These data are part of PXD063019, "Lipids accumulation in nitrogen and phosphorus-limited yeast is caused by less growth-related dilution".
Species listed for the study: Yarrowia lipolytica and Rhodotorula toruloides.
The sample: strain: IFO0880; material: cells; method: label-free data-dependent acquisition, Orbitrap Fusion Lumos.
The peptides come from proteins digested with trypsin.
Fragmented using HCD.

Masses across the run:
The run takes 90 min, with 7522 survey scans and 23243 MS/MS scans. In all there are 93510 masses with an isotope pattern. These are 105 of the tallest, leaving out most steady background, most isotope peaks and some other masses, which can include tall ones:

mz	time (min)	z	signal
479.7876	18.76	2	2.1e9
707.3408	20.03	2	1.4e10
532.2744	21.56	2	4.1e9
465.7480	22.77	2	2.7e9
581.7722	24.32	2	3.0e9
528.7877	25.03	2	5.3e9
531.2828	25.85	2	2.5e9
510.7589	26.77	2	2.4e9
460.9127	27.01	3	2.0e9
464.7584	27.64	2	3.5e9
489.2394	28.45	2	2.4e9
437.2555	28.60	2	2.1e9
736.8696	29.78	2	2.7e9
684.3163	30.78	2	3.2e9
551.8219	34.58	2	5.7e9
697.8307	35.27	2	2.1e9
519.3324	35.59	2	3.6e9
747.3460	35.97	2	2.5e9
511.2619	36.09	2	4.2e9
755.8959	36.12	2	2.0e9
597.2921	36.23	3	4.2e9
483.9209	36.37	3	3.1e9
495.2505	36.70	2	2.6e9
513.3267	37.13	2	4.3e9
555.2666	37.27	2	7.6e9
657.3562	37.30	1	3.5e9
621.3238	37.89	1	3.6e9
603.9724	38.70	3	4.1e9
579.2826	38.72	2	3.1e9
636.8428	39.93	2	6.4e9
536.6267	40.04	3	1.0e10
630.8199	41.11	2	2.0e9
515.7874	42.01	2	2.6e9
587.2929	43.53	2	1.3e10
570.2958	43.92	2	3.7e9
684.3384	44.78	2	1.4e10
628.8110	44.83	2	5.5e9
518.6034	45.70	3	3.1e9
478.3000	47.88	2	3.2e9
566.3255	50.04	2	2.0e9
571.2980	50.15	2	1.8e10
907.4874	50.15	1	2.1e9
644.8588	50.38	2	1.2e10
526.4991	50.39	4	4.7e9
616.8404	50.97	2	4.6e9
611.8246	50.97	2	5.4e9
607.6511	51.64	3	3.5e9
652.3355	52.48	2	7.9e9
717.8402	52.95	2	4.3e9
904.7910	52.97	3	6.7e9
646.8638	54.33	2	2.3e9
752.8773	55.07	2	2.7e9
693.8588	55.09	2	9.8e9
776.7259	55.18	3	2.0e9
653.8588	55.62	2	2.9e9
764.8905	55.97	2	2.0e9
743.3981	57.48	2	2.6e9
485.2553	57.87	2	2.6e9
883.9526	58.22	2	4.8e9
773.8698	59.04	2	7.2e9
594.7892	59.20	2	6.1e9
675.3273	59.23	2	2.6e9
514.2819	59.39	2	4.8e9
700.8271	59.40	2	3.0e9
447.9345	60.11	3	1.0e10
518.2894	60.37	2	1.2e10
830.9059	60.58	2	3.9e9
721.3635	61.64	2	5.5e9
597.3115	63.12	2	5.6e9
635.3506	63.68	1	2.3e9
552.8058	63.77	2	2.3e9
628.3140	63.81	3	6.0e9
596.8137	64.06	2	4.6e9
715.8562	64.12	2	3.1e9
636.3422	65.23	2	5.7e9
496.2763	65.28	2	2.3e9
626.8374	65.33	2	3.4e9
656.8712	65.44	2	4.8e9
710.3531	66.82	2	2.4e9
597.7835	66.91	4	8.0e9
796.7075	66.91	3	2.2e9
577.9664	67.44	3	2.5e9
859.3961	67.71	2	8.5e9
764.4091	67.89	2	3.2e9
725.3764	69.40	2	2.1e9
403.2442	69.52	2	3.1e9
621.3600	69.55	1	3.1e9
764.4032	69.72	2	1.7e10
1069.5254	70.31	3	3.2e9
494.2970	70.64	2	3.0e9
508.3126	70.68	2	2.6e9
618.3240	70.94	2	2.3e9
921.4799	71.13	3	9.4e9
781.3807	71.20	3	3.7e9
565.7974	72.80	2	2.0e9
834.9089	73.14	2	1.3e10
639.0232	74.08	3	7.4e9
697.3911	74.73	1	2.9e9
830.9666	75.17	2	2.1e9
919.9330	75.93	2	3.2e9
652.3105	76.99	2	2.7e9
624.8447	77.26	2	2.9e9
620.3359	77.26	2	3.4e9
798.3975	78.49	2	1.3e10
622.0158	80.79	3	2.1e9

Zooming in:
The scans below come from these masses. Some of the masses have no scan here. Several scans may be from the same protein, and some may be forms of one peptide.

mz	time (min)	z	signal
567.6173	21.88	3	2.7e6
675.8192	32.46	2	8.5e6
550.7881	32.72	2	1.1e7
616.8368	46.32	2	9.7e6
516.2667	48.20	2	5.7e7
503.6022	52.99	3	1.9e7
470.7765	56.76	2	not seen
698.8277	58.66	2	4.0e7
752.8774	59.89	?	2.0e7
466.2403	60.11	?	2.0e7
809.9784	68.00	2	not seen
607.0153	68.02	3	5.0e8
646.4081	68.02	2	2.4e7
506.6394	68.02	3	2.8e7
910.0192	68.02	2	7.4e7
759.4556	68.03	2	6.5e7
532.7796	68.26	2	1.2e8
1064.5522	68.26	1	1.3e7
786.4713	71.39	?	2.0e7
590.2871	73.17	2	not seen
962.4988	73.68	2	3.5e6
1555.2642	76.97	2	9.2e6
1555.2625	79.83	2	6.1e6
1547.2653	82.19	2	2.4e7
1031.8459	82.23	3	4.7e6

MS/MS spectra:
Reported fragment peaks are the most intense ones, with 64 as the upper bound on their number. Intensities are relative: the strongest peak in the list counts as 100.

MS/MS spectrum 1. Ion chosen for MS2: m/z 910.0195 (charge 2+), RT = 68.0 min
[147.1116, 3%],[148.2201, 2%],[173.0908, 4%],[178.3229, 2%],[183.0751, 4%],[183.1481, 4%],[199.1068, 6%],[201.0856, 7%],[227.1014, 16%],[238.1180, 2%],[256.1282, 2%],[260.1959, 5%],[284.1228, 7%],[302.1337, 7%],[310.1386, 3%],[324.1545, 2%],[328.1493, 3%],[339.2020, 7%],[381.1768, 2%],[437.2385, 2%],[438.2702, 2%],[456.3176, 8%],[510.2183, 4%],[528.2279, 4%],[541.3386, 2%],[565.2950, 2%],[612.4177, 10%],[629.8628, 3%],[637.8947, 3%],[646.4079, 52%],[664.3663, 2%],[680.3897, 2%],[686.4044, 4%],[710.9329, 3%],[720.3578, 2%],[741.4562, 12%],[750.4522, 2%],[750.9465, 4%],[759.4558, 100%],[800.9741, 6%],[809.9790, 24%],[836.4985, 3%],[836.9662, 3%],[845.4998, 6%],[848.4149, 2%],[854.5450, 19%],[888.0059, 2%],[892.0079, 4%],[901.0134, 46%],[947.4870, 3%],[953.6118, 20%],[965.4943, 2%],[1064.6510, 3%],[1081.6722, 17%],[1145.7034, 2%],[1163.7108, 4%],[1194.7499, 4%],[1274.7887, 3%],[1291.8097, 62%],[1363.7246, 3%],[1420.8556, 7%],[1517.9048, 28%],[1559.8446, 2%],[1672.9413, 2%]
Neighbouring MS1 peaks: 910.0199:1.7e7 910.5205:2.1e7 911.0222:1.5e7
Putative peptide: EATPEPLQVIERPVLK (99%)
Protein: Quinonprotein alcohol dehydrogenase-like superfamily (AAT19DRAFT_10521, A0A2S9ZZ18)
Peaks accounted for:
ion	m/z
y1	147.11
a2	173.09
b2-H2O	183.08
int(TP)	199.11
b2	201.09
int(PE)	227.10
y2	260.20
b3-H2O	284.12
b3	302.13
int(TPE-H2O)	310.14
int(PEP)	324.15
int(TPE)	328.15
int(PLQ)	339.20
b4-H2O	381.18
int(PEPL)	437.24
int(PLQV)	438.27
y4	456.32
b5-H2O	510.22
b5	528.23
y9++	541.34
int(PEPLQ)	565.30
y5	612.42
y11-NH3++	637.89
y11++	646.41
int(PEPLQV)	664.37
y12++	710.93
b7-H2O	720.36
y6	741.46
y13-H2O++	750.45
y13-NH3++	750.95
y13++	759.46
y14-H2O++	800.97
y14++	809.98
y15-H2O++	836.50
b15++	836.97
y15++	845.50
b8-H2O	848.41
y7	854.55
parent-H2O++	901.01
b9-H2O	947.49
y8	953.61
b9	965.49
y9-NH3	1064.65
y9	1081.67
y10	1194.75
y11-NH3	1274.79
y11	1291.81
b12	1363.72
y12	1420.86
y13	1517.90
b14	1559.84
b15	1672.94

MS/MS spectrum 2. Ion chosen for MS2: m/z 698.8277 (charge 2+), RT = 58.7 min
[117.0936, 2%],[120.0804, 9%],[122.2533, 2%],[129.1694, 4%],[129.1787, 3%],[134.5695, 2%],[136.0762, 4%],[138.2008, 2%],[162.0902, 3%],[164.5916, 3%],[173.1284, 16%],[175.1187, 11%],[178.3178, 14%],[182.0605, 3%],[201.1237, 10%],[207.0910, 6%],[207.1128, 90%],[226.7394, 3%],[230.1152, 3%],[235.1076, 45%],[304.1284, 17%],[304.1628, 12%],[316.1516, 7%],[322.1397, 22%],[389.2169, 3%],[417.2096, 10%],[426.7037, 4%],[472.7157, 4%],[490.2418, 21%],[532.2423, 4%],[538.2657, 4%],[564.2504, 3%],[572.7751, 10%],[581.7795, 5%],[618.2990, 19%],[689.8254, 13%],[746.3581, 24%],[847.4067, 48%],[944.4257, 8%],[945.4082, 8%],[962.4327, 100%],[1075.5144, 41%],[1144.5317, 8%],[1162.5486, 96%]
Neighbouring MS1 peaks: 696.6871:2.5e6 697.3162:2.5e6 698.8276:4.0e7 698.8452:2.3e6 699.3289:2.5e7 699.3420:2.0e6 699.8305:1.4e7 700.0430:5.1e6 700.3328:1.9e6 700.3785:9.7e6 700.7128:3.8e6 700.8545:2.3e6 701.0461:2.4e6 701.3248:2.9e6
Putative peptide: SFSLDTQQWER (99%)
Protein: DUF4110 domain-containing protein (AAT19DRAFT_11499, A0A2S9ZWY5)
Peaks accounted for:
ion	m/z
immonium F	120.08
int(SL-CO)	173.13
y1	175.12
int(SL)	201.12
a2	207.11
int(TQ)	230.12
b2	235.11
b3-H2O	304.13
y2	304.16
int(SLD)	316.15
b3	322.14
b4-H2O	417.21
y7-H2O++	472.72
y3	490.24
b5-H2O	532.24
y8++	538.27
y9-H2O++	572.78
y9++	581.78
y4	618.30
parent-H2O++	689.83
y5	746.36
y6	847.41
y7-H2O	944.43
y7-NH3	945.41
y7	962.43
y8	1075.51
y9-H2O	1144.53
y9	1162.55

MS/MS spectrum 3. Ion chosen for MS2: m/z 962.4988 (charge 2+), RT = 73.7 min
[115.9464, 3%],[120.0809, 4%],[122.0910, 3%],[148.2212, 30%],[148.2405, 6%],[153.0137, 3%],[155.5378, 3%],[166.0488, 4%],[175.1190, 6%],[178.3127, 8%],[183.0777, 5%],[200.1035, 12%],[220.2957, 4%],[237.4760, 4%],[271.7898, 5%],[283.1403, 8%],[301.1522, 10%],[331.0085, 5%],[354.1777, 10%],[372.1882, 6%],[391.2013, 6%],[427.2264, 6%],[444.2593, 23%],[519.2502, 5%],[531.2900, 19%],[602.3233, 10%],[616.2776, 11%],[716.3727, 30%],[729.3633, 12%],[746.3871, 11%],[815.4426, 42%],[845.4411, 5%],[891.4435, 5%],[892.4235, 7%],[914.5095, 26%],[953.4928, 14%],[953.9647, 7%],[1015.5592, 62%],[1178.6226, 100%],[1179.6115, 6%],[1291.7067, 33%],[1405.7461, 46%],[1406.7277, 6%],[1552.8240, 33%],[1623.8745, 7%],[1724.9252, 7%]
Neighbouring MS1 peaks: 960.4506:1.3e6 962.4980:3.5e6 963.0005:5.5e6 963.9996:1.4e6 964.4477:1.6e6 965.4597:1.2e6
Putative peptide: AQTAFNLYTVVNASPATR (99%)
Protein: Quinonprotein alcohol dehydrogenase-like superfamily (AAT19DRAFT_10521, A0A2S9ZZ18)
Peaks accounted for:
ion	m/z
immonium F	120.08
y1	175.12
b2-NH3	183.08
b2	200.10
b3-H2O	283.14
b3	301.15
b4-H2O	354.18
b4	372.19
int(NLY)	391.20
y4-NH3	427.23
y4	444.26
b5	519.25
y5	531.29
y6	602.32
b6-NH3	616.28
y7	716.37
b7-NH3	729.36
b7	746.39
y8	815.44
b8-H2O	891.44
b8-NH3	892.42
y9	914.51
parent-H2O++	953.49
y10	1015.56
y11	1178.62
y12	1291.71
y13	1405.75
y14	1552.82
y15	1623.87
y16	1724.93

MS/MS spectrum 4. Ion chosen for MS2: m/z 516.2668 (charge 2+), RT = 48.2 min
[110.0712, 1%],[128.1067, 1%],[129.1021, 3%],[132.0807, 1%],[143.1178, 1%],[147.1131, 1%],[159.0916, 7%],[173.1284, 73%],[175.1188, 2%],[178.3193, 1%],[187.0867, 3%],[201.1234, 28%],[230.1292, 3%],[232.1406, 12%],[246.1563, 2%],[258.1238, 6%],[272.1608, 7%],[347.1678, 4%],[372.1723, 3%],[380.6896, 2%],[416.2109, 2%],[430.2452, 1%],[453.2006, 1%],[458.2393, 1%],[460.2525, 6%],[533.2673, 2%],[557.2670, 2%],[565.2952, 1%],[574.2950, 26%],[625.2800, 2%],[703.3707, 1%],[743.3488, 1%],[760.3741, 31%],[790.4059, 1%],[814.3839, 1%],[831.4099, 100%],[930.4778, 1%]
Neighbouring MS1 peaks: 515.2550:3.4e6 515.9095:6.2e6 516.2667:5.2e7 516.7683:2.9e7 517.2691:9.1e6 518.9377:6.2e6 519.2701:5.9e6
Putative peptide: TVAWNLDGR (99%)
Protein: WD40-repeat-containing domain protein (AAT19DRAFT_13176, A0A2T0ADT8)
Peaks accounted for:
ion	m/z
immonium W	159.09
a2	173.13
y1	175.12
b2	201.12
int(AW-CO)	230.13
y2	232.14
int(AW)	258.12
b3	272.16
y3	347.17
y6++	380.69
y7++	416.21
a4	430.25
b4	458.24
y4	460.25
y5-NH3	557.27
y5	574.30
y6-NH3	743.35
y6	760.37
y7-NH3	814.38
y7	831.41
y8	930.48

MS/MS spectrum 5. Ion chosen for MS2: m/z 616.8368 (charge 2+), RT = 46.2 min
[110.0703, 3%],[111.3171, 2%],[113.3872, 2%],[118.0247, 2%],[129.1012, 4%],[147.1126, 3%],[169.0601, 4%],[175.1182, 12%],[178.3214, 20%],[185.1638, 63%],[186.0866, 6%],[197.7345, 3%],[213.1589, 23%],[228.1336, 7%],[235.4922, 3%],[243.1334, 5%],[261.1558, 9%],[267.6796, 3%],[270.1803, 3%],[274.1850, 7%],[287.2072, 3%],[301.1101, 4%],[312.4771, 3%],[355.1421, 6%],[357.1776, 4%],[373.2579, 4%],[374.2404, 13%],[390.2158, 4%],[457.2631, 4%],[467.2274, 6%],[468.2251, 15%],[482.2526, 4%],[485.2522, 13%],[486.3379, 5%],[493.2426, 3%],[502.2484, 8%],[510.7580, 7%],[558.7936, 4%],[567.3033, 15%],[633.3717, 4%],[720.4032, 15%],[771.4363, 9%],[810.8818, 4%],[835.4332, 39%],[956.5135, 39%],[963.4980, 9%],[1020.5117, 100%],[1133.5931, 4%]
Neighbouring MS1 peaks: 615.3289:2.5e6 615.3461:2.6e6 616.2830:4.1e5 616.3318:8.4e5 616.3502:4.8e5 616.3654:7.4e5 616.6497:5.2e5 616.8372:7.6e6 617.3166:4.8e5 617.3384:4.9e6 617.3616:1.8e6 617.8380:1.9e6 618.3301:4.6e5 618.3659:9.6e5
Putative peptide: VLGQDSM[Oxidation]LVVR (99%)
Protein: Peptidyl-prolyl cis-trans isomerase (RHTO0S_06e01618g, A0A061AW48)
Peaks accounted for:
ion	m/z
y1	175.12
a2	185.16
int(GQ)	186.09
b2	213.16
b3	270.18
y2	274.19
y3	373.26
y8++	482.25
y4	486.34
y9-NH3++	502.25
y9++	510.76
y10-NH3++	558.79
y10++	567.30
y5	633.37
y6	720.40
y7-CH4SO	771.44
y7	835.43
y9-CH4SO	956.51
y8	963.50
y9	1020.51
y10	1133.59

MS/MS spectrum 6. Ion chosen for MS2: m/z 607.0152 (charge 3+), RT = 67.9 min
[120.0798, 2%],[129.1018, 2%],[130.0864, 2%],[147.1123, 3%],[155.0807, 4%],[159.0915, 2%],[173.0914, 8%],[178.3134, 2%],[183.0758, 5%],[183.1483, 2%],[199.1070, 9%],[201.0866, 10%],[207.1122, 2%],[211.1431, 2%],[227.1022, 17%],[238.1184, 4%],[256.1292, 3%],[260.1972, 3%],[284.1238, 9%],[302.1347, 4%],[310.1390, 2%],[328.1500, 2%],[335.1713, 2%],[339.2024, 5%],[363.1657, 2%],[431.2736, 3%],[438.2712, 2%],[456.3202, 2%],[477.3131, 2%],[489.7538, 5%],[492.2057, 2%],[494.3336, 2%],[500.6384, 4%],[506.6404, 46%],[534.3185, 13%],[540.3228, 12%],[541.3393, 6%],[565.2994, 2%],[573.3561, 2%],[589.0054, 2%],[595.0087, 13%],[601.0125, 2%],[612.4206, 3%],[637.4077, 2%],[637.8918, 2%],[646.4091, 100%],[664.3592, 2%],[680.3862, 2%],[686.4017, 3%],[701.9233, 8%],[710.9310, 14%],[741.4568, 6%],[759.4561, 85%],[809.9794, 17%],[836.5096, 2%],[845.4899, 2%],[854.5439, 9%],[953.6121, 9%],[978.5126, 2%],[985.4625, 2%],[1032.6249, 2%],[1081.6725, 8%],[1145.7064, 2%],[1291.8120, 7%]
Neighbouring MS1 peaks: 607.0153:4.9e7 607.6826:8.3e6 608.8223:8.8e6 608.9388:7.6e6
The same neutral mass as scan 1, in a different charge state and at about the same time. Shared peaks include scan 1's y9, y9++, y11, y11++, y12++, y13++, y14++ and y15++.
Putative peptide: EATPEPLQVIERPVLK (99%)
Protein: Quinonprotein alcohol dehydrogenase-like superfamily (AAT19DRAFT_10521, A0A2S9ZZ18)
Peaks accounted for:
ion	m/z
y1-H2O	129.10
y1-NH3	130.09
y1	147.11
a2	173.09
b2-H2O	183.08
int(PL-CO)	183.15
int(TP)	199.11
b2	201.09
int(PL)	211.14
int(PE)	227.10
y2	260.20
b3-H2O	284.12
b3	302.13
int(TPE-H2O)	310.14
int(TPE)	328.15
int(PLQ)	339.20
int(PLQV)	438.27
y4	456.32
y8++	477.31
y13+++	506.64
y14+++	540.32
y9++	541.34
int(PEPLQ)	565.30
parent-H2O+++	601.01
y5	612.42
y11-H2O++	637.41
y11-NH3++	637.89
y11++	646.41
y12-H2O++	701.92
y12++	710.93
y6	741.46
y13++	759.46
y14++	809.98
y15++	845.49
y7	854.54
y8	953.61
y9	1081.67
y11	1291.81

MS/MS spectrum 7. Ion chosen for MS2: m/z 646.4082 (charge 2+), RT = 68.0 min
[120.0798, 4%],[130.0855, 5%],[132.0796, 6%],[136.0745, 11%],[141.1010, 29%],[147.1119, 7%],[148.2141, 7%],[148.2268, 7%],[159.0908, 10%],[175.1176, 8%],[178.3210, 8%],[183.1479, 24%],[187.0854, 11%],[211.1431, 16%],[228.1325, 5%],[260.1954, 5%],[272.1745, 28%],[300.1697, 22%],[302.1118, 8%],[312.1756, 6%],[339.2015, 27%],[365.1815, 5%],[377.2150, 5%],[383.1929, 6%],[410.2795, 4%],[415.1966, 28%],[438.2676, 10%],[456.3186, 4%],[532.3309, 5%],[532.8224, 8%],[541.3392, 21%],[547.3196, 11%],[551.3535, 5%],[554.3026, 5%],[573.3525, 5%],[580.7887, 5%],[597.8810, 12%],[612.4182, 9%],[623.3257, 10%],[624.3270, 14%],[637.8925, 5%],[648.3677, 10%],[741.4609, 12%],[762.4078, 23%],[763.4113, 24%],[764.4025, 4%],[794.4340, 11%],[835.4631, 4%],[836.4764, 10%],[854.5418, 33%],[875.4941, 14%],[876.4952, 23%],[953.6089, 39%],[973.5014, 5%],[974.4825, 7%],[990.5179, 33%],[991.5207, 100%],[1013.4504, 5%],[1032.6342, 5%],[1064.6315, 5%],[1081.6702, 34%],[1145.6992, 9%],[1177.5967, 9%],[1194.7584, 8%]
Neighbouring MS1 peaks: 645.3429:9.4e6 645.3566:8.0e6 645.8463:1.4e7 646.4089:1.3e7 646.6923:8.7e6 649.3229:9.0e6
Relative to scan 6, this peptide measures about 527.22 Da lighter. The two peak together, so the shorter may have broken off the longer in the ion source. The peaks in common include that scan's y2, y4, y5, y6, y7, y8, y9 and y9++.
Putative peptide: PLQVIERPVLK (99%)
Protein: Quinonprotein alcohol dehydrogenase-like superfamily (AAT19DRAFT_10521, A0A2S9ZZ18)
Peaks accounted for:
ion	m/z
y1-NH3	130.09
y1	147.11
a2	183.15
b2	211.14
y2	260.20
b3	339.20
b4	438.27
y4	456.32
y9-H2O++	532.33
y9-NH3++	532.82
y9++	541.34
b5	551.35
b10++	573.35
y10++	597.88
y5	612.42
parent-NH3++	637.89
y6	741.46
y7	854.54
y8	953.61
y9-NH3	1064.63
y9	1081.67
b10	1145.70
y10	1194.76

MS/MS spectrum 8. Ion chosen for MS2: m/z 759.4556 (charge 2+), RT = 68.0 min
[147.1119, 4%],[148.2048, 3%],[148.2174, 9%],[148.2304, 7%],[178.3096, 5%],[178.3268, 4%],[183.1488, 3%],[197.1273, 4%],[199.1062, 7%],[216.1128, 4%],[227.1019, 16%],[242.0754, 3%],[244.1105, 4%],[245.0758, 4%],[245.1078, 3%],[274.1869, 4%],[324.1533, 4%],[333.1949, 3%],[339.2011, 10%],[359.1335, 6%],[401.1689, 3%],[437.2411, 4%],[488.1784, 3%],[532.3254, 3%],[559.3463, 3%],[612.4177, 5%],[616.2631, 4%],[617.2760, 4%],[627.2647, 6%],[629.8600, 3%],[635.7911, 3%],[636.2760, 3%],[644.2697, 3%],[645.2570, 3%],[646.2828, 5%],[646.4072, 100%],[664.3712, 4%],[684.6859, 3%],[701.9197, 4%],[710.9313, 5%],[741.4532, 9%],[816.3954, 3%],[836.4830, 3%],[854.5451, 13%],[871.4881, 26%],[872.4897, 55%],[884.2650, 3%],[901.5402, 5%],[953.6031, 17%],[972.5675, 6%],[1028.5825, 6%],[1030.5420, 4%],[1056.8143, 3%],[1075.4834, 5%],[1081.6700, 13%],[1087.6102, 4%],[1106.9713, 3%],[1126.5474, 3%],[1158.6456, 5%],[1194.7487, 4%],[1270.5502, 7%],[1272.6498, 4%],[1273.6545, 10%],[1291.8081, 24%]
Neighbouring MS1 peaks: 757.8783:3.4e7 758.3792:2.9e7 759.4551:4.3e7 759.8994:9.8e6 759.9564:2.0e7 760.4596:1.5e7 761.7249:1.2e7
Relative to scan 7, this peptide measures about 226.09 Da heavier. The two peak together, so the shorter may have broken off the longer in the ion source. The peaks in common include scan 7's y1, y5, y6, y7, y8, y9 and y10. Moved by the same mass, divided by the ion's charge: that scan's b2 to 437.24 (b4 here), b4 to 664.37 (b6 here), y10++ to 710.93 (y12++ here).
Putative peptide: PEPLQVIERPVLK (99%)
Protein: Quinonprotein alcohol dehydrogenase-like superfamily (AAT19DRAFT_10521, A0A2S9ZZ18)
Peaks accounted for:
ion	m/z
y1	147.11
int(PV)	197.13
a2	199.11
b2	227.10
b3	324.15
int(PLQ)	339.20
b4	437.24
y9-H2O++	532.33
y5	612.42
b11++	629.86
y11++	646.41
b6	664.37
y12-H2O++	701.92
y12++	710.93
y6	741.45
y7	854.55
y8	953.60
y9	1081.67
y10	1194.75
y11	1291.81

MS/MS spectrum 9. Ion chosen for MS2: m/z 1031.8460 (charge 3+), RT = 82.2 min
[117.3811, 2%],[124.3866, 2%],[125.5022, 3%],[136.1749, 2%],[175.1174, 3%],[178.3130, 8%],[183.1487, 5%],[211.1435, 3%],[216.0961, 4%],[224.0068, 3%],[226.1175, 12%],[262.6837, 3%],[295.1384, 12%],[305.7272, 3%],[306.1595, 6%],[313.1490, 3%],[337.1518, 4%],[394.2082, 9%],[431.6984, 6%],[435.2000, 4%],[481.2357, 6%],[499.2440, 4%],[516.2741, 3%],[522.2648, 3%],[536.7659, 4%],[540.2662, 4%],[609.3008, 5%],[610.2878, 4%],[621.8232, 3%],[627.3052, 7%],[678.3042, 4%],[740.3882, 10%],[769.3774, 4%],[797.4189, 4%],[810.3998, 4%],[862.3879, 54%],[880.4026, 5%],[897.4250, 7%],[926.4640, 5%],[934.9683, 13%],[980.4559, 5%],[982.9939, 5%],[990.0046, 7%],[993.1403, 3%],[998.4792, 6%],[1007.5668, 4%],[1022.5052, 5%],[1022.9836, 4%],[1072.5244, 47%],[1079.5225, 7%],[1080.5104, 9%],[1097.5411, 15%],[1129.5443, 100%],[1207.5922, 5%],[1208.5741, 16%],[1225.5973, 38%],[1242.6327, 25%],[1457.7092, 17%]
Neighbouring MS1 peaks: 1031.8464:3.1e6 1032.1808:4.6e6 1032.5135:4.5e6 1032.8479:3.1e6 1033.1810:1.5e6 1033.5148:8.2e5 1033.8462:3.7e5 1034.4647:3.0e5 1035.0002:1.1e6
Putative peptide: VMGPNGNNLTVQPQSVSQLGPLPSGWEMR (90%)
Protein: E3 ubiquitin-protein ligase (Rt10032_c08g3629, A0A511KGY4)
Peaks accounted for:
ion	m/z
y1	175.12
int(PL-CO)	183.15
int(PL)	211.14
int(QS)	216.10
int(QP)	226.12
int(PQS-H2O)	295.14
y2	306.16
int(PQS)	313.15
y7++	431.70
y3	435.20
y9++	536.77
y11++	621.82
int(PQSVSQ)	627.31
y5	678.30
y7	862.39
b9-NH3	880.40
b9	897.43
y17-NH3++	926.46
y17++	934.97
b10-H2O	980.46
y18-H2O++	990.00
b10	998.48
y9	1072.52
b11-H2O	1079.52
b11-NH3	1080.51
b11	1097.54
y10	1129.54
b12-H2O	1207.59
b12-NH3	1208.57
b12	1225.60
y11	1242.63
y13	1457.71

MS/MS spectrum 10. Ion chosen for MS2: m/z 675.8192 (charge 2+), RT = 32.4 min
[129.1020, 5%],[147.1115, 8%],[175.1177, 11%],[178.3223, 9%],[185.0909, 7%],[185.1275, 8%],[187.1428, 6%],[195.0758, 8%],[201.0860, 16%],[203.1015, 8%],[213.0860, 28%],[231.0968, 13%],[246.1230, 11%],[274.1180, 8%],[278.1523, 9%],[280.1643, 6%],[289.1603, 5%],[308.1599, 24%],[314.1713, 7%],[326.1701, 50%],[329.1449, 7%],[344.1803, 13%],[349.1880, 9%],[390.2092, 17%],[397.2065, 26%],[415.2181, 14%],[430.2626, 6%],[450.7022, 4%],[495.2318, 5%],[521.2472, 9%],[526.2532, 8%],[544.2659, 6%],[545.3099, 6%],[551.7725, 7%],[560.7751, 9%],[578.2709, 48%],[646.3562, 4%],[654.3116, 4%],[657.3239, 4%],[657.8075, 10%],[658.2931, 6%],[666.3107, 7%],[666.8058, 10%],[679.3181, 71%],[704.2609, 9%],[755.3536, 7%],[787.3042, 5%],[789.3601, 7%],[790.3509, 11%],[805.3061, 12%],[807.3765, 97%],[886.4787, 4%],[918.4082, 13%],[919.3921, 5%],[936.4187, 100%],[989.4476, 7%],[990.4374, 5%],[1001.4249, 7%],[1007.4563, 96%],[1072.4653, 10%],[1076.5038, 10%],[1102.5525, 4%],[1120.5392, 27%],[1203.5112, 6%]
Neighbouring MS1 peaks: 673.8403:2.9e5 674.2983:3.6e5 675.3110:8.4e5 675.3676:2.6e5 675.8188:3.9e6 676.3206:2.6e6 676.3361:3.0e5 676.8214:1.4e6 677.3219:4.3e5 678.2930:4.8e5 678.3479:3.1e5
Putative peptide: ETLAEQTGMTNR (99%)
Protein: RHTO0S04e01750g1_1 (RHTO0S_04e01750g, A0A061ANE2)
Peaks accounted for:
ion	m/z
y1	175.12
int(LA)	185.13
int(AE)	201.09
a2	203.10
b2-H2O	213.09
b2	231.10
y2	289.16
int(LAE)	314.17
b3-H2O	326.17
int(AEQ)	329.14
b3	344.18
y3	390.21
b4-H2O	397.21
b4	415.22
y4	521.25
b5-H2O	526.25
b5	544.27
y10-H2O++	551.77
y10++	560.78
y5	578.27
b6-H2O	654.31
y6	679.32
b7-H2O	755.35
y7-H2O	789.36
y7-NH3	790.35
y7	807.38
y8-H2O	918.41
y8-NH3	919.39
y8	936.42
y9-H2O	989.45
y9-NH3	990.44
y9	1007.46
y10	1120.54

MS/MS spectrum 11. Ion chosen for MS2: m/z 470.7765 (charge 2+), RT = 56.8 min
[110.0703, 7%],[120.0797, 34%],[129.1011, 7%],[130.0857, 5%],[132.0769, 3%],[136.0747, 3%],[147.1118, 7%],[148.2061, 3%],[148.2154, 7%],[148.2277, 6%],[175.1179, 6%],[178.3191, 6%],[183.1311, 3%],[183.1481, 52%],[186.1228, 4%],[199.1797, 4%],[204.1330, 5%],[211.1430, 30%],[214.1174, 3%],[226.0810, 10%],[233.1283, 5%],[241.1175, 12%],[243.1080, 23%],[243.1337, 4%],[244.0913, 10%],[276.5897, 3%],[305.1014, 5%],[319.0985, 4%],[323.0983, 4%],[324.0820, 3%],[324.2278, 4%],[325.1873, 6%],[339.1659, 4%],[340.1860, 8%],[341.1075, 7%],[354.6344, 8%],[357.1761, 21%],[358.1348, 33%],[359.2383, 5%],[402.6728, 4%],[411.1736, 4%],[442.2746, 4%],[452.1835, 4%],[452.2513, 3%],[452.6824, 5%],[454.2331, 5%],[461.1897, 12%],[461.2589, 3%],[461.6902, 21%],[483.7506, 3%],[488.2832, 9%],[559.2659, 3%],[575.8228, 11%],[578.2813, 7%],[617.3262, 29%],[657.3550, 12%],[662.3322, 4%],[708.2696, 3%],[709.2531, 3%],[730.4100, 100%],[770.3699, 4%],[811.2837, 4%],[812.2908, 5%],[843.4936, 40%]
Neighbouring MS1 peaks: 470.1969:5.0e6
Putative peptide: PLLEELAR (99%)
Protein: DUF4110 domain-containing protein (AAT19DRAFT_11499, A0A2S9ZWY5)
Peaks accounted for:
ion	m/z
y1	175.12
a2	183.15
b2	211.14
int(LE)	243.13
b3	324.23
y3	359.24
y4	488.28
y5	617.33
y6	730.41
y7	843.49

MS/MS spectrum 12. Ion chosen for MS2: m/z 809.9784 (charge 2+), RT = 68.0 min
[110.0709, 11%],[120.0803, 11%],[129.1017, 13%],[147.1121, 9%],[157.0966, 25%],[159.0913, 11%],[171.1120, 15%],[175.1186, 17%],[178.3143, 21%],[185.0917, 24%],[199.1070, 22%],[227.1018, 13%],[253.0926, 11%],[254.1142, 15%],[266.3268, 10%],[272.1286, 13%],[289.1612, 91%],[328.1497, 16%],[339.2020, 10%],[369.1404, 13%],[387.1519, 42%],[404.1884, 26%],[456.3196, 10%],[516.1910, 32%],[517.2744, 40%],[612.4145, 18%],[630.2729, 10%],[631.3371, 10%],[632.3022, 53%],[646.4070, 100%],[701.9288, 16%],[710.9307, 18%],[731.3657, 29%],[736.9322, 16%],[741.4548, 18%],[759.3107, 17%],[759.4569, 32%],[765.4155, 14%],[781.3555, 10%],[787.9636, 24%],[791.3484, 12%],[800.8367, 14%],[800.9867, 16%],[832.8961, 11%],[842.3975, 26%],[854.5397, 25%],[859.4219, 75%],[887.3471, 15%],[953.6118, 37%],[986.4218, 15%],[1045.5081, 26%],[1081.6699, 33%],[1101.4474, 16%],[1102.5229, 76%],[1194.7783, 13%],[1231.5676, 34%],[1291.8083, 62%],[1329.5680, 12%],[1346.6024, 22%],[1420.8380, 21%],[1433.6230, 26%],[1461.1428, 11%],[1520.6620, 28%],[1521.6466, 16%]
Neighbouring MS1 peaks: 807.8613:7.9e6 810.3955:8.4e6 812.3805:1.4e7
Relative to scan 8, the neutral mass is about 101.05 Da heavier. Recurring here: scan 8's y5, y6, y7, y8, y9, y11, y11++ and y12++. Moved by the same mass: scan 8's b2 to 328.15 (b3 here), b6 to 765.42 (b7 here).
Putative peptide: TPEPLQVIERPVLK (99%)
Protein: Quinonprotein alcohol dehydrogenase-like superfamily (AAT19DRAFT_10521, A0A2S9ZZ18)
Peaks accounted for:
ion	m/z
y1-H2O	129.10
y1	147.11
a2	171.11
b2	199.11
b3	328.15
int(PLQ)	339.20
y4	456.32
y5	612.41
y11++	646.41
y12-H2O++	701.93
y12++	710.93
b13++	736.93
y6	741.45
y13++	759.46
b7	765.42
parent-H2O++	800.99
y7	854.54
y8	953.61
y9	1081.67
y10	1194.78
y11	1291.81
y12	1420.84

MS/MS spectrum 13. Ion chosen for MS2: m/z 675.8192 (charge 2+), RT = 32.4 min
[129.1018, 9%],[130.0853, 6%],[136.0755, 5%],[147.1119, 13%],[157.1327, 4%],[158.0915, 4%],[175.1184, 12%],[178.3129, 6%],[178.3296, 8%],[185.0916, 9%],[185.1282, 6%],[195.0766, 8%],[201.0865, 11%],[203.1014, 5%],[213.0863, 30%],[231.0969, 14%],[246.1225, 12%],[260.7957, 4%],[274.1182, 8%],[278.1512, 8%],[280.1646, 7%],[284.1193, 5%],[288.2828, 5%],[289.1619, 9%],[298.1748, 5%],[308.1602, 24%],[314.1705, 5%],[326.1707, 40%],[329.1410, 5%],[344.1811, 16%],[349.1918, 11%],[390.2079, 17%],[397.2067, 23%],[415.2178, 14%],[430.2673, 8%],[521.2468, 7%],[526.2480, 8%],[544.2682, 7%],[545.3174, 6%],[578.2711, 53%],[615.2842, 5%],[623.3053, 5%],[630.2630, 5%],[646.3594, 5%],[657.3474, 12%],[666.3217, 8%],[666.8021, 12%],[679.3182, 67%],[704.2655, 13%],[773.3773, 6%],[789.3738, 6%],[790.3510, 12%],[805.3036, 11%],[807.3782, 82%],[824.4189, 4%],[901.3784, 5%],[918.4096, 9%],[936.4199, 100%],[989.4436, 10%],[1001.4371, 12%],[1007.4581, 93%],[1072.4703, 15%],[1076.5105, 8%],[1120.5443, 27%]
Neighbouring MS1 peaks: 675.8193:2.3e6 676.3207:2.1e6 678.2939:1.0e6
Same precursor as scan 10 and at about the same time. Shared peaks include that scan's y3, y4, y5, y6, y7, y8, y9 and y10.
Putative peptide: ETLAEQTGMTNR (99%)
Protein: RHTO0S04e01750g1_1 (RHTO0S_04e01750g, A0A061ANE2)
Peaks accounted for:
ion	m/z
int(LA-CO)	157.13
y1-NH3	158.09
y1	175.12
int(LA)	185.13
int(AE)	201.09
a2	203.10
b2-H2O	213.09
b2	231.10
y2	289.16
int(LAE)	314.17
b3-H2O	326.17
b3	344.18
y3	390.21
b4-H2O	397.21
b4	415.22
y4	521.25
b5-H2O	526.25
y5	578.27
y6	679.32
y7-H2O	789.37
y7-NH3	790.35
y7	807.38
y8-H2O	918.41
y8	936.42
y9-H2O	989.44
y9	1007.46
y10	1120.54

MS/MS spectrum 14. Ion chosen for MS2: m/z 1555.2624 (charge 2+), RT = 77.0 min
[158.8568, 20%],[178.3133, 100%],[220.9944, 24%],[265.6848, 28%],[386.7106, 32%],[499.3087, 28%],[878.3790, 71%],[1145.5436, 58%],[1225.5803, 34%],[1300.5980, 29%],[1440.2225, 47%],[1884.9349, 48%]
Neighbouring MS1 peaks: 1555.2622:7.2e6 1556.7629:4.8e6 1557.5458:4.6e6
Compared with scan 9, the neutral mass is about 15.99 Da heavier. Recurring here: that scan's b12. Moved by the same mass: scan 9's y7 to 878.38, y10 to 1145.54.
Putative peptide: VMGPNGNNLTVQPQSVSQLGPLPSGWEM[Oxidation]R (60%)
Protein: E3 ubiquitin-protein ligase (Rt10032_c08g3629, A0A511KGY4), if the peptide is right
Peaks accounted for:
ion	m/z
y7	878.38
y10	1145.54
b12	1225.58
y27++	1440.22
y17	1884.93

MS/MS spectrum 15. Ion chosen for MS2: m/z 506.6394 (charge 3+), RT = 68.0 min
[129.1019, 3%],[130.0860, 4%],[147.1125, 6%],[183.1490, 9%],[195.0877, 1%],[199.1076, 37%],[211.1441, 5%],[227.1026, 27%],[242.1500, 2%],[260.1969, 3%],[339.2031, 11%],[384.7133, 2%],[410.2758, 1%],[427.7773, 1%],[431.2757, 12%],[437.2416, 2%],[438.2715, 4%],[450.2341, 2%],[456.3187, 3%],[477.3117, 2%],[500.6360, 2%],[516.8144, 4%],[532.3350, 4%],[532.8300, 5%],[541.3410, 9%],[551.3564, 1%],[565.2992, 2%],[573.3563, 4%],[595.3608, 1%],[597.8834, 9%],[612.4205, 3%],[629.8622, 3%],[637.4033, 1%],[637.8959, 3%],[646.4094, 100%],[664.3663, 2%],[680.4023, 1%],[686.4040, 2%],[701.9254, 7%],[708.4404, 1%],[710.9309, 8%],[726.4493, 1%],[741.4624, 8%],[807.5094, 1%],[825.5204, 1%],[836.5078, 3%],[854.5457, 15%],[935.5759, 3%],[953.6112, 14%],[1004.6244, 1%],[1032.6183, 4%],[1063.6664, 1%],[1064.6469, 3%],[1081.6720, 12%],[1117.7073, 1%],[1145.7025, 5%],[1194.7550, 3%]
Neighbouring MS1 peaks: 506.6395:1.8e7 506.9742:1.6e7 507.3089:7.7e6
Same neutral mass as scan 8, at another charge and at about the same time. Recurring here: scan 8's y5, y6, y7, y8, y9, y10, y11++ and y12++.
Putative peptide: PEPLQVIERPVLK (99%)
Protein: Quinonprotein alcohol dehydrogenase-like superfamily (AAT19DRAFT_10521, A0A2S9ZZ18)
Peaks accounted for:
ion	m/z
y1-H2O	129.10
y1-NH3	130.09
y1	147.11
int(PL-CO)	183.15
a2	199.11
int(PL)	211.14
b2	227.10
int(LQ)	242.15
y2	260.20
int(PLQ)	339.20
y7++	427.78
y11+++	431.28
b4	437.24
int(PLQV)	438.27
y4	456.32
y8++	477.31
parent-H2O+++	500.64
y9-H2O++	532.34
y9-NH3++	532.83
y9++	541.34
int(PLQVI)	551.36
b5	565.30
y10++	597.88
y5	612.42
b11++	629.86
y11-H2O++	637.40
y11-NH3++	637.90
y11++	646.41
b6	664.37
int(PLQVIE)	680.40
b12++	686.40
y12-H2O++	701.93
y12++	710.93
y6	741.46
y7	854.55
y8	953.61
y9-H2O	1063.67
y9-NH3	1064.65
y9	1081.67
y10	1194.76

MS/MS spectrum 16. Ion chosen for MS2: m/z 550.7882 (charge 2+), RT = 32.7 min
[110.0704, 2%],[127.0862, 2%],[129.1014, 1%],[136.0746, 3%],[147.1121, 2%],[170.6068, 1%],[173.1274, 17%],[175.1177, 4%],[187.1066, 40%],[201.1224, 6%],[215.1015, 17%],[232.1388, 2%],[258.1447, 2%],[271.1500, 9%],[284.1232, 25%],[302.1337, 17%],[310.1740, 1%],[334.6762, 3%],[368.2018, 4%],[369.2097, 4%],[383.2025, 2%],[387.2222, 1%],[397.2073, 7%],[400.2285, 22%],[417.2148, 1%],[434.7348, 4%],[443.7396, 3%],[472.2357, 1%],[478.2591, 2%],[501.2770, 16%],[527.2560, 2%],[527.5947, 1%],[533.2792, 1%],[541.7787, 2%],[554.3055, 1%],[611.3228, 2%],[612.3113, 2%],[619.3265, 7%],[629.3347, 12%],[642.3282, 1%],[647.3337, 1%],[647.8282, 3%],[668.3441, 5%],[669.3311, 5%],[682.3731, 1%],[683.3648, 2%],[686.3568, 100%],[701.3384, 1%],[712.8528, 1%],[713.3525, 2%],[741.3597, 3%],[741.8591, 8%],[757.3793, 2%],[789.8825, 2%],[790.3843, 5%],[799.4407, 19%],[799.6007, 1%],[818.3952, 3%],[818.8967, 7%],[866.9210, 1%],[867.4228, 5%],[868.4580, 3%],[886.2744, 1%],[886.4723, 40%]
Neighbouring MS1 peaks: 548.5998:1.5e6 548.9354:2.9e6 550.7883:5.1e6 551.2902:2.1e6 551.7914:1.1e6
Putative peptide: DVSIGQTPAGR (99%)
Protein: Peptidyl-prolyl cis-trans isomerase (RHTO0S_06e01618g, A0A061AW48)
Peaks accounted for:
ion	m/z
int(SI-CO)	173.13
y1	175.12
a2	187.11
int(SI)	201.12
b2	215.10
y2	232.14
int(SIG)	258.14
b3-H2O	284.12
b3	302.13
y7-H2O++	334.68
y4-NH3	383.20
b4-H2O	397.21
y4	400.23
y9-H2O++	434.73
y9++	443.74
b5	472.24
y5	501.28
parent-H2O++	541.78
y6-H2O	611.32
y6-NH3	612.31
y6	629.33
y7-H2O	668.34
y7-NH3	669.33
y7	686.36
b7	701.34
y8	799.44
y9-H2O	868.46
y9	886.47

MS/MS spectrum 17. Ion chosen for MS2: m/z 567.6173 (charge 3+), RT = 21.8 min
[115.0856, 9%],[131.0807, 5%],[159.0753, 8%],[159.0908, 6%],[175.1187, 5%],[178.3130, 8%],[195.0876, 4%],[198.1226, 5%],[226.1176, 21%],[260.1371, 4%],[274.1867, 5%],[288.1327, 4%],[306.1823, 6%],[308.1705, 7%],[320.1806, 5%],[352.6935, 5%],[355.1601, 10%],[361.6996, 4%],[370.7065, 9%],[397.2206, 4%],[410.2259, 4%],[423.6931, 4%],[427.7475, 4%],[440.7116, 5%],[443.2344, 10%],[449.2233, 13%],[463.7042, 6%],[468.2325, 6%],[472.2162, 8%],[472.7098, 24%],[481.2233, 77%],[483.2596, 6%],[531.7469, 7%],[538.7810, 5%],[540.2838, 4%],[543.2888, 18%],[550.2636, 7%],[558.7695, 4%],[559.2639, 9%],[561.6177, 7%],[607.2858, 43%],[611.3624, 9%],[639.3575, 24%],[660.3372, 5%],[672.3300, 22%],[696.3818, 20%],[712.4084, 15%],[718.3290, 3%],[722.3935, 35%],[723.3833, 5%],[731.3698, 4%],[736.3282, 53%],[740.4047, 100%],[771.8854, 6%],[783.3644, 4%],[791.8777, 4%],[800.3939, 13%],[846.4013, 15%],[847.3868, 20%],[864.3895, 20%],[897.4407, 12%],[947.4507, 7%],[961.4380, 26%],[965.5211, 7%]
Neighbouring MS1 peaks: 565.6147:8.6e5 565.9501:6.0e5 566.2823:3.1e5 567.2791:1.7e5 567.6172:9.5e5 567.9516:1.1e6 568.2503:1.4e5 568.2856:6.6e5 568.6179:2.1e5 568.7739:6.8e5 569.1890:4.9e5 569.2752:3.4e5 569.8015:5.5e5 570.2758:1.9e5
Putative peptide: TGQRPVTPQEGEM[Oxidation]VR (99%)
Protein: RHTO0S09e04764g1_1 (RHTO0S_09e04764g, A0A061BC26)
Peaks accounted for:
ion	m/z
a2	131.08
b2	159.08
y1	175.12
int(PQ-CO)	198.12
int(PQ)	226.12
y2	274.19
b6++	320.18
int(PQE)	355.16
b7-H2O++	361.70
b7++	370.71
b8-H2O++	410.23
y7-H2O++	423.69
b4	443.23
y8-CH4SO++	449.22
y8-H2O++	472.22
y8-NH3++	472.71
y8++	481.22
b9++	483.26
y9++	531.75
b10-H2O++	538.78
b5	540.28
y5-CH4SO	543.29
y4	550.26
parent-H2O+++	561.62
y5	607.29
a6	611.36
b6	639.36
y6-CH4SO	672.33
a7	712.41
b7-H2O	722.39
b7-NH3	723.38
y6	736.33
b7	740.40
y13++	771.89
y14-NH3++	791.88
y14++	800.39
y7	864.39
y8-CH4SO	897.44
y8	961.44
b9	965.52

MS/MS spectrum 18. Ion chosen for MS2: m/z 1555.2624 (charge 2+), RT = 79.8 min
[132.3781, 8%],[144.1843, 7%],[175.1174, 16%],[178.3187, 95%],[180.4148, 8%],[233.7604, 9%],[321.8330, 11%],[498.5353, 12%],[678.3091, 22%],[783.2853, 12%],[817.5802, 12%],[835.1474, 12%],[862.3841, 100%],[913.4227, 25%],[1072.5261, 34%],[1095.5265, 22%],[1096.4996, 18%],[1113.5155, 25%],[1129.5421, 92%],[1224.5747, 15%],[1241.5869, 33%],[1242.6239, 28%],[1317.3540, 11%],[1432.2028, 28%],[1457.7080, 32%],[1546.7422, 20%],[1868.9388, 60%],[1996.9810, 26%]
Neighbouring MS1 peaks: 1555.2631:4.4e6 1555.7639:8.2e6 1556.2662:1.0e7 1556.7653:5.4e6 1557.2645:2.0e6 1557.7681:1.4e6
Compared with scan 9, the neutral mass is about 15.99 Da heavier. Shared peaks include that scan's y1, y5, y7, y9, y10, y11 and y13. Moved by the same mass: that scan's b9 to 913.42, b11 to 1113.52, b12 to 1241.59.
Putative peptide: VM[Oxidation]GPNGNNLTVQPQSVSQLGPLPSGWEMR (90%)
Protein: E3 ubiquitin-protein ligase (Rt10032_c08g3629, A0A511KGY4)
Peaks accounted for:
ion	m/z
y1	175.12
y5	678.31
y7	862.38
b9	913.42
y9	1072.53
b11-H2O	1095.53
b11-NH3	1096.50
b11	1113.52
y10	1129.54
b12-NH3	1224.57
b12	1241.59
y11	1242.62
y27++	1432.20
y13	1457.71
parent-NH3++	1546.74
y17	1868.94
y18	1996.98

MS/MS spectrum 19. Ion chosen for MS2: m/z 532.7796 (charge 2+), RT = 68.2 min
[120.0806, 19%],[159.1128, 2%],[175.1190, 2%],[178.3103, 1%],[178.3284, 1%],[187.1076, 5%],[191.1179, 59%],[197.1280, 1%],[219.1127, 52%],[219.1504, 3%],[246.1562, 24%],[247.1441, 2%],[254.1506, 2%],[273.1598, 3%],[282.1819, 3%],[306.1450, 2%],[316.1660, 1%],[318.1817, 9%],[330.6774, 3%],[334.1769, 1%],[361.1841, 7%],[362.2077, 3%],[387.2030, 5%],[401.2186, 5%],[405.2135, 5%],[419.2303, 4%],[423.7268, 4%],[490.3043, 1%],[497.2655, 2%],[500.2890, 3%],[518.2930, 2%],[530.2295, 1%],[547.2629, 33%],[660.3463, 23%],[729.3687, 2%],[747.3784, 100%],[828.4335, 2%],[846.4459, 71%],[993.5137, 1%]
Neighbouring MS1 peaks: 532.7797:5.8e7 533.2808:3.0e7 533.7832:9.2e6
Putative peptide: AFVSLWDAR (99%)
Protein: Quinonprotein alcohol dehydrogenase-like superfamily (AAT19DRAFT_10521, A0A2S9ZZ18)
Peaks accounted for:
ion	m/z
immonium F	120.08
int(VS-CO)	159.11
y1	175.12
int(VS)	187.11
a2	191.12
b2	219.11
int(FV-CO)	219.15
y2	246.16
int(FV)	247.14
int(FVS-H2O)	316.17
b3	318.18
y5++	330.68
int(FVS)	334.18
y3	361.18
b4-H2O	387.20
b4	405.21
y7++	423.73
a5	490.30
y8++	497.27
b5-H2O	500.29
b5	518.29
y4	547.26
y5	660.35
y6-H2O	729.37
y6	747.38
y7-H2O	828.43
y7	846.45
y8	993.51

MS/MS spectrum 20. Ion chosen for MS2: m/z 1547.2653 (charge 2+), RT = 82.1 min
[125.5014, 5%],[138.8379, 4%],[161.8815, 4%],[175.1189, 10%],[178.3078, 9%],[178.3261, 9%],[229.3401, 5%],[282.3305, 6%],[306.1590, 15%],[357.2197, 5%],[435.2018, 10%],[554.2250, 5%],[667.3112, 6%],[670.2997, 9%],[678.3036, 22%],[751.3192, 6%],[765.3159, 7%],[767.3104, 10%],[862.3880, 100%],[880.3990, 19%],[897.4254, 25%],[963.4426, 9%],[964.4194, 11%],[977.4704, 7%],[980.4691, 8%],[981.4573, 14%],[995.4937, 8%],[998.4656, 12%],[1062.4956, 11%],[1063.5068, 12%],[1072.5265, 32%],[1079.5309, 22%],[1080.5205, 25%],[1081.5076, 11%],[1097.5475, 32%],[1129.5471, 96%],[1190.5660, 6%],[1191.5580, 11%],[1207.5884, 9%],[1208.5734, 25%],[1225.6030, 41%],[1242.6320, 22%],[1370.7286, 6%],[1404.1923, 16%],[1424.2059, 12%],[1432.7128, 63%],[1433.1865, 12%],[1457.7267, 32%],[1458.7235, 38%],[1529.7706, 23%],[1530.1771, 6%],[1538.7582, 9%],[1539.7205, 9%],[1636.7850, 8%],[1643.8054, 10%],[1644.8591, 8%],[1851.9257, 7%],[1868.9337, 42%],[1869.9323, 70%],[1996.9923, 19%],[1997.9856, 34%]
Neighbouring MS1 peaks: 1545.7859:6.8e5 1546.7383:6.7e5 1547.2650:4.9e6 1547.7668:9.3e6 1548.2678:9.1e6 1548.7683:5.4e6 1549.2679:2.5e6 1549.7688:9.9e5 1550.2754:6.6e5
The same neutral mass as scan 9, at another charge and at about the same time. The peaks in common include that scan's y2, y3, y5, y7, y9, y10, y11 and y13.
Putative peptide: VMGPNGNNLTVQPQSVSQLGPLPSGWEMR (99%)
Protein: E3 ubiquitin-protein ligase (Rt10032_c08g3629, A0A511KGY4)
Peaks accounted for:
ion	m/z
y1	175.12
y2	306.16
y3	435.20
b7	670.30
y5	678.30
b8-NH3	767.31
y7	862.39
b9-NH3	880.40
b9	897.43
b10-H2O	980.47
b10	998.47
y9	1072.53
b11-H2O	1079.53
b11-NH3	1080.52
b11	1097.55
y10	1129.55
b12-H2O	1207.59
b12-NH3	1208.57
b12	1225.60
y11	1242.63
b14-H2O	1432.71
y13	1457.73
y13 isotope	1458.72
parent-NH3++	1538.76
y17	1868.93
y17 isotope	1869.93
y18	1996.99
y18 isotope	1997.99

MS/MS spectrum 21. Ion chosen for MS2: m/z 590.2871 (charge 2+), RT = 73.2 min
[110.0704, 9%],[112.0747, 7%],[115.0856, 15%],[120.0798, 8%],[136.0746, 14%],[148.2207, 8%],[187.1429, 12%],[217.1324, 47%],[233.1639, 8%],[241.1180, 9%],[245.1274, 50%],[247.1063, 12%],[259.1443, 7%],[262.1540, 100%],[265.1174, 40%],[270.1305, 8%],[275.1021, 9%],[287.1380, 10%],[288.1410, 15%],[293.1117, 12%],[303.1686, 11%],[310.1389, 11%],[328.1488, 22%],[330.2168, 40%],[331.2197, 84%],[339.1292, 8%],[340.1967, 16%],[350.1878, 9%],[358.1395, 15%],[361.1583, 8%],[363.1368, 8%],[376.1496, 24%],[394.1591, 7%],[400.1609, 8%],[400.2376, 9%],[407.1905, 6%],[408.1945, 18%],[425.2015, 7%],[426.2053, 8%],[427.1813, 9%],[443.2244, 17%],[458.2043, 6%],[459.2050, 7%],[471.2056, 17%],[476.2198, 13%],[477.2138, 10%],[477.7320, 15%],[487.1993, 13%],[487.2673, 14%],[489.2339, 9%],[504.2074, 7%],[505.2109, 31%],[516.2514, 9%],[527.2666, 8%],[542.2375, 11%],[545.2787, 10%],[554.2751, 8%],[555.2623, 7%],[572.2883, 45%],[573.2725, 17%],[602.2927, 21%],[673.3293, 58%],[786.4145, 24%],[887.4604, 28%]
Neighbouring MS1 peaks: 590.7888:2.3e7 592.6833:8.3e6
Putative peptide: EYTLADFHAL (99%)
Protein: DUF4110 domain-containing protein (AAT19DRAFT_11499, A0A2S9ZWY5)
Peaks accounted for:
ion	m/z
immonium H	110.07
immonium F	120.08
immonium Y	136.07
a2	265.12
b2-H2O	275.10
b2	293.11
y3	340.20
b3-H2O	376.15
b3	394.16
int(DFH)	400.16
y4	487.27
b4-H2O	489.23
y5	602.29
y6	673.33
y7	786.41
y8	887.46

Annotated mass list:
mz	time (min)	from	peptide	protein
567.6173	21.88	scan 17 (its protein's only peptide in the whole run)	TGQRPVTPQEGEM[Oxidation]VR	RHTO0S09e04764g1_1 (A0A061BC26) (rests on one peptide)
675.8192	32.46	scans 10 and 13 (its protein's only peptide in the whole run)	ETLAEQTGMTNR	RHTO0S04e01750g1_1 (A0A061ANE2) (rests on one peptide)
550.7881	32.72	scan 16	DVSIGQTPAGR	Peptidyl-prolyl cis-trans isomerase (A0A061AW48)
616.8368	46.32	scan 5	VLGQDSM[Oxidation]LVVR	Peptidyl-prolyl cis-trans isomerase (A0A061AW48)
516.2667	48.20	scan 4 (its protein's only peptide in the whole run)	TVAWNLDGR	WD40-repeat-containing domain protein (A0A2T0ADT8) (rests on one peptide)
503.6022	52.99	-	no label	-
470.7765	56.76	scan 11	PLLEELAR	DUF4110 domain-containing protein (A0A2S9ZWY5)
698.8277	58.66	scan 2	SFSLDTQQWER	DUF4110 domain-containing protein (A0A2S9ZWY5)
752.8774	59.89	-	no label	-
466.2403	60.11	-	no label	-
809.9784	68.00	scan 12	TPEPLQVIERPVLK	Quinonprotein alcohol dehydrogenase-like superfamily (A0A2S9ZZ18)
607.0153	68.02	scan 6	EATPEPLQVIERPVLK	Quinonprotein alcohol dehydrogenase-like superfamily (A0A2S9ZZ18)
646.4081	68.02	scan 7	PLQVIERPVLK	Quinonprotein alcohol dehydrogenase-like superfamily (A0A2S9ZZ18)
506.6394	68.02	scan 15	PEPLQVIERPVLK	Quinonprotein alcohol dehydrogenase-like superfamily (A0A2S9ZZ18)
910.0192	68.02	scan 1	EATPEPLQVIERPVLK	Quinonprotein alcohol dehydrogenase-like superfamily (A0A2S9ZZ18)
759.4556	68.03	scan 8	PEPLQVIERPVLK	Quinonprotein alcohol dehydrogenase-like superfamily (A0A2S9ZZ18)
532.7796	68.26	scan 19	AFVSLWDAR	Quinonprotein alcohol dehydrogenase-like superfamily (A0A2S9ZZ18)
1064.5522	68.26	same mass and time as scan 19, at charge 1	AFVSLWDAR	Quinonprotein alcohol dehydrogenase-like superfamily (A0A2S9ZZ18)
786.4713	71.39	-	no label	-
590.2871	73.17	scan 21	EYTLADFHAL	DUF4110 domain-containing protein (A0A2S9ZWY5)
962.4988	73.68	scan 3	AQTAFNLYTVVNASPATR	Quinonprotein alcohol dehydrogenase-like superfamily (A0A2S9ZZ18)
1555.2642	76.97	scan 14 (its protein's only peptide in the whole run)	VMGPNGNNLTVQPQSVSQLGPLPSGWEM[Oxidation]R (uncertain)	E3 ubiquitin-protein ligase (A0A511KGY4), if the peptide is right (rests on one peptide)
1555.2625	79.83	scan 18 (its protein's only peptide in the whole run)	VM[Oxidation]GPNGNNLTVQPQSVSQLGPLPSGWEMR	E3 ubiquitin-protein ligase (A0A511KGY4) (rests on one peptide)
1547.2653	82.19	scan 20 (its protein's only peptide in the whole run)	VMGPNGNNLTVQPQSVSQLGPLPSGWEMR	E3 ubiquitin-protein ligase (A0A511KGY4) (rests on one peptide)
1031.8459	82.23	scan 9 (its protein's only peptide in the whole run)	VMGPNGNNLTVQPQSVSQLGPLPSGWEMR	E3 ubiquitin-protein ligase (A0A511KGY4) (rests on one peptide)

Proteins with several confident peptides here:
- Scans 1, 3, 6, 7, 8, 12, 15 and 19: 6 peptides of Quinonprotein alcohol dehydrogenase-like superfamily (AAT19DRAFT_10521, A0A2S9ZZ18). These scans cover residues 219-234, 249-266 and 277-285 of its 413 residues.
- Scans 2, 11 and 21: 3 peptides of DUF4110 domain-containing protein (AAT19DRAFT_11499, A0A2S9ZWY5). These scans cover residues 178-188, 540-549 and 719-726 of its 754 residues.
- Scans 5 and 16: 2 peptides of Peptidyl-prolyl cis-trans isomerase (RHTO0S_06e01618g, A0A061AW48). These scans cover residues 9-19 and 137-147 of its 172 residues.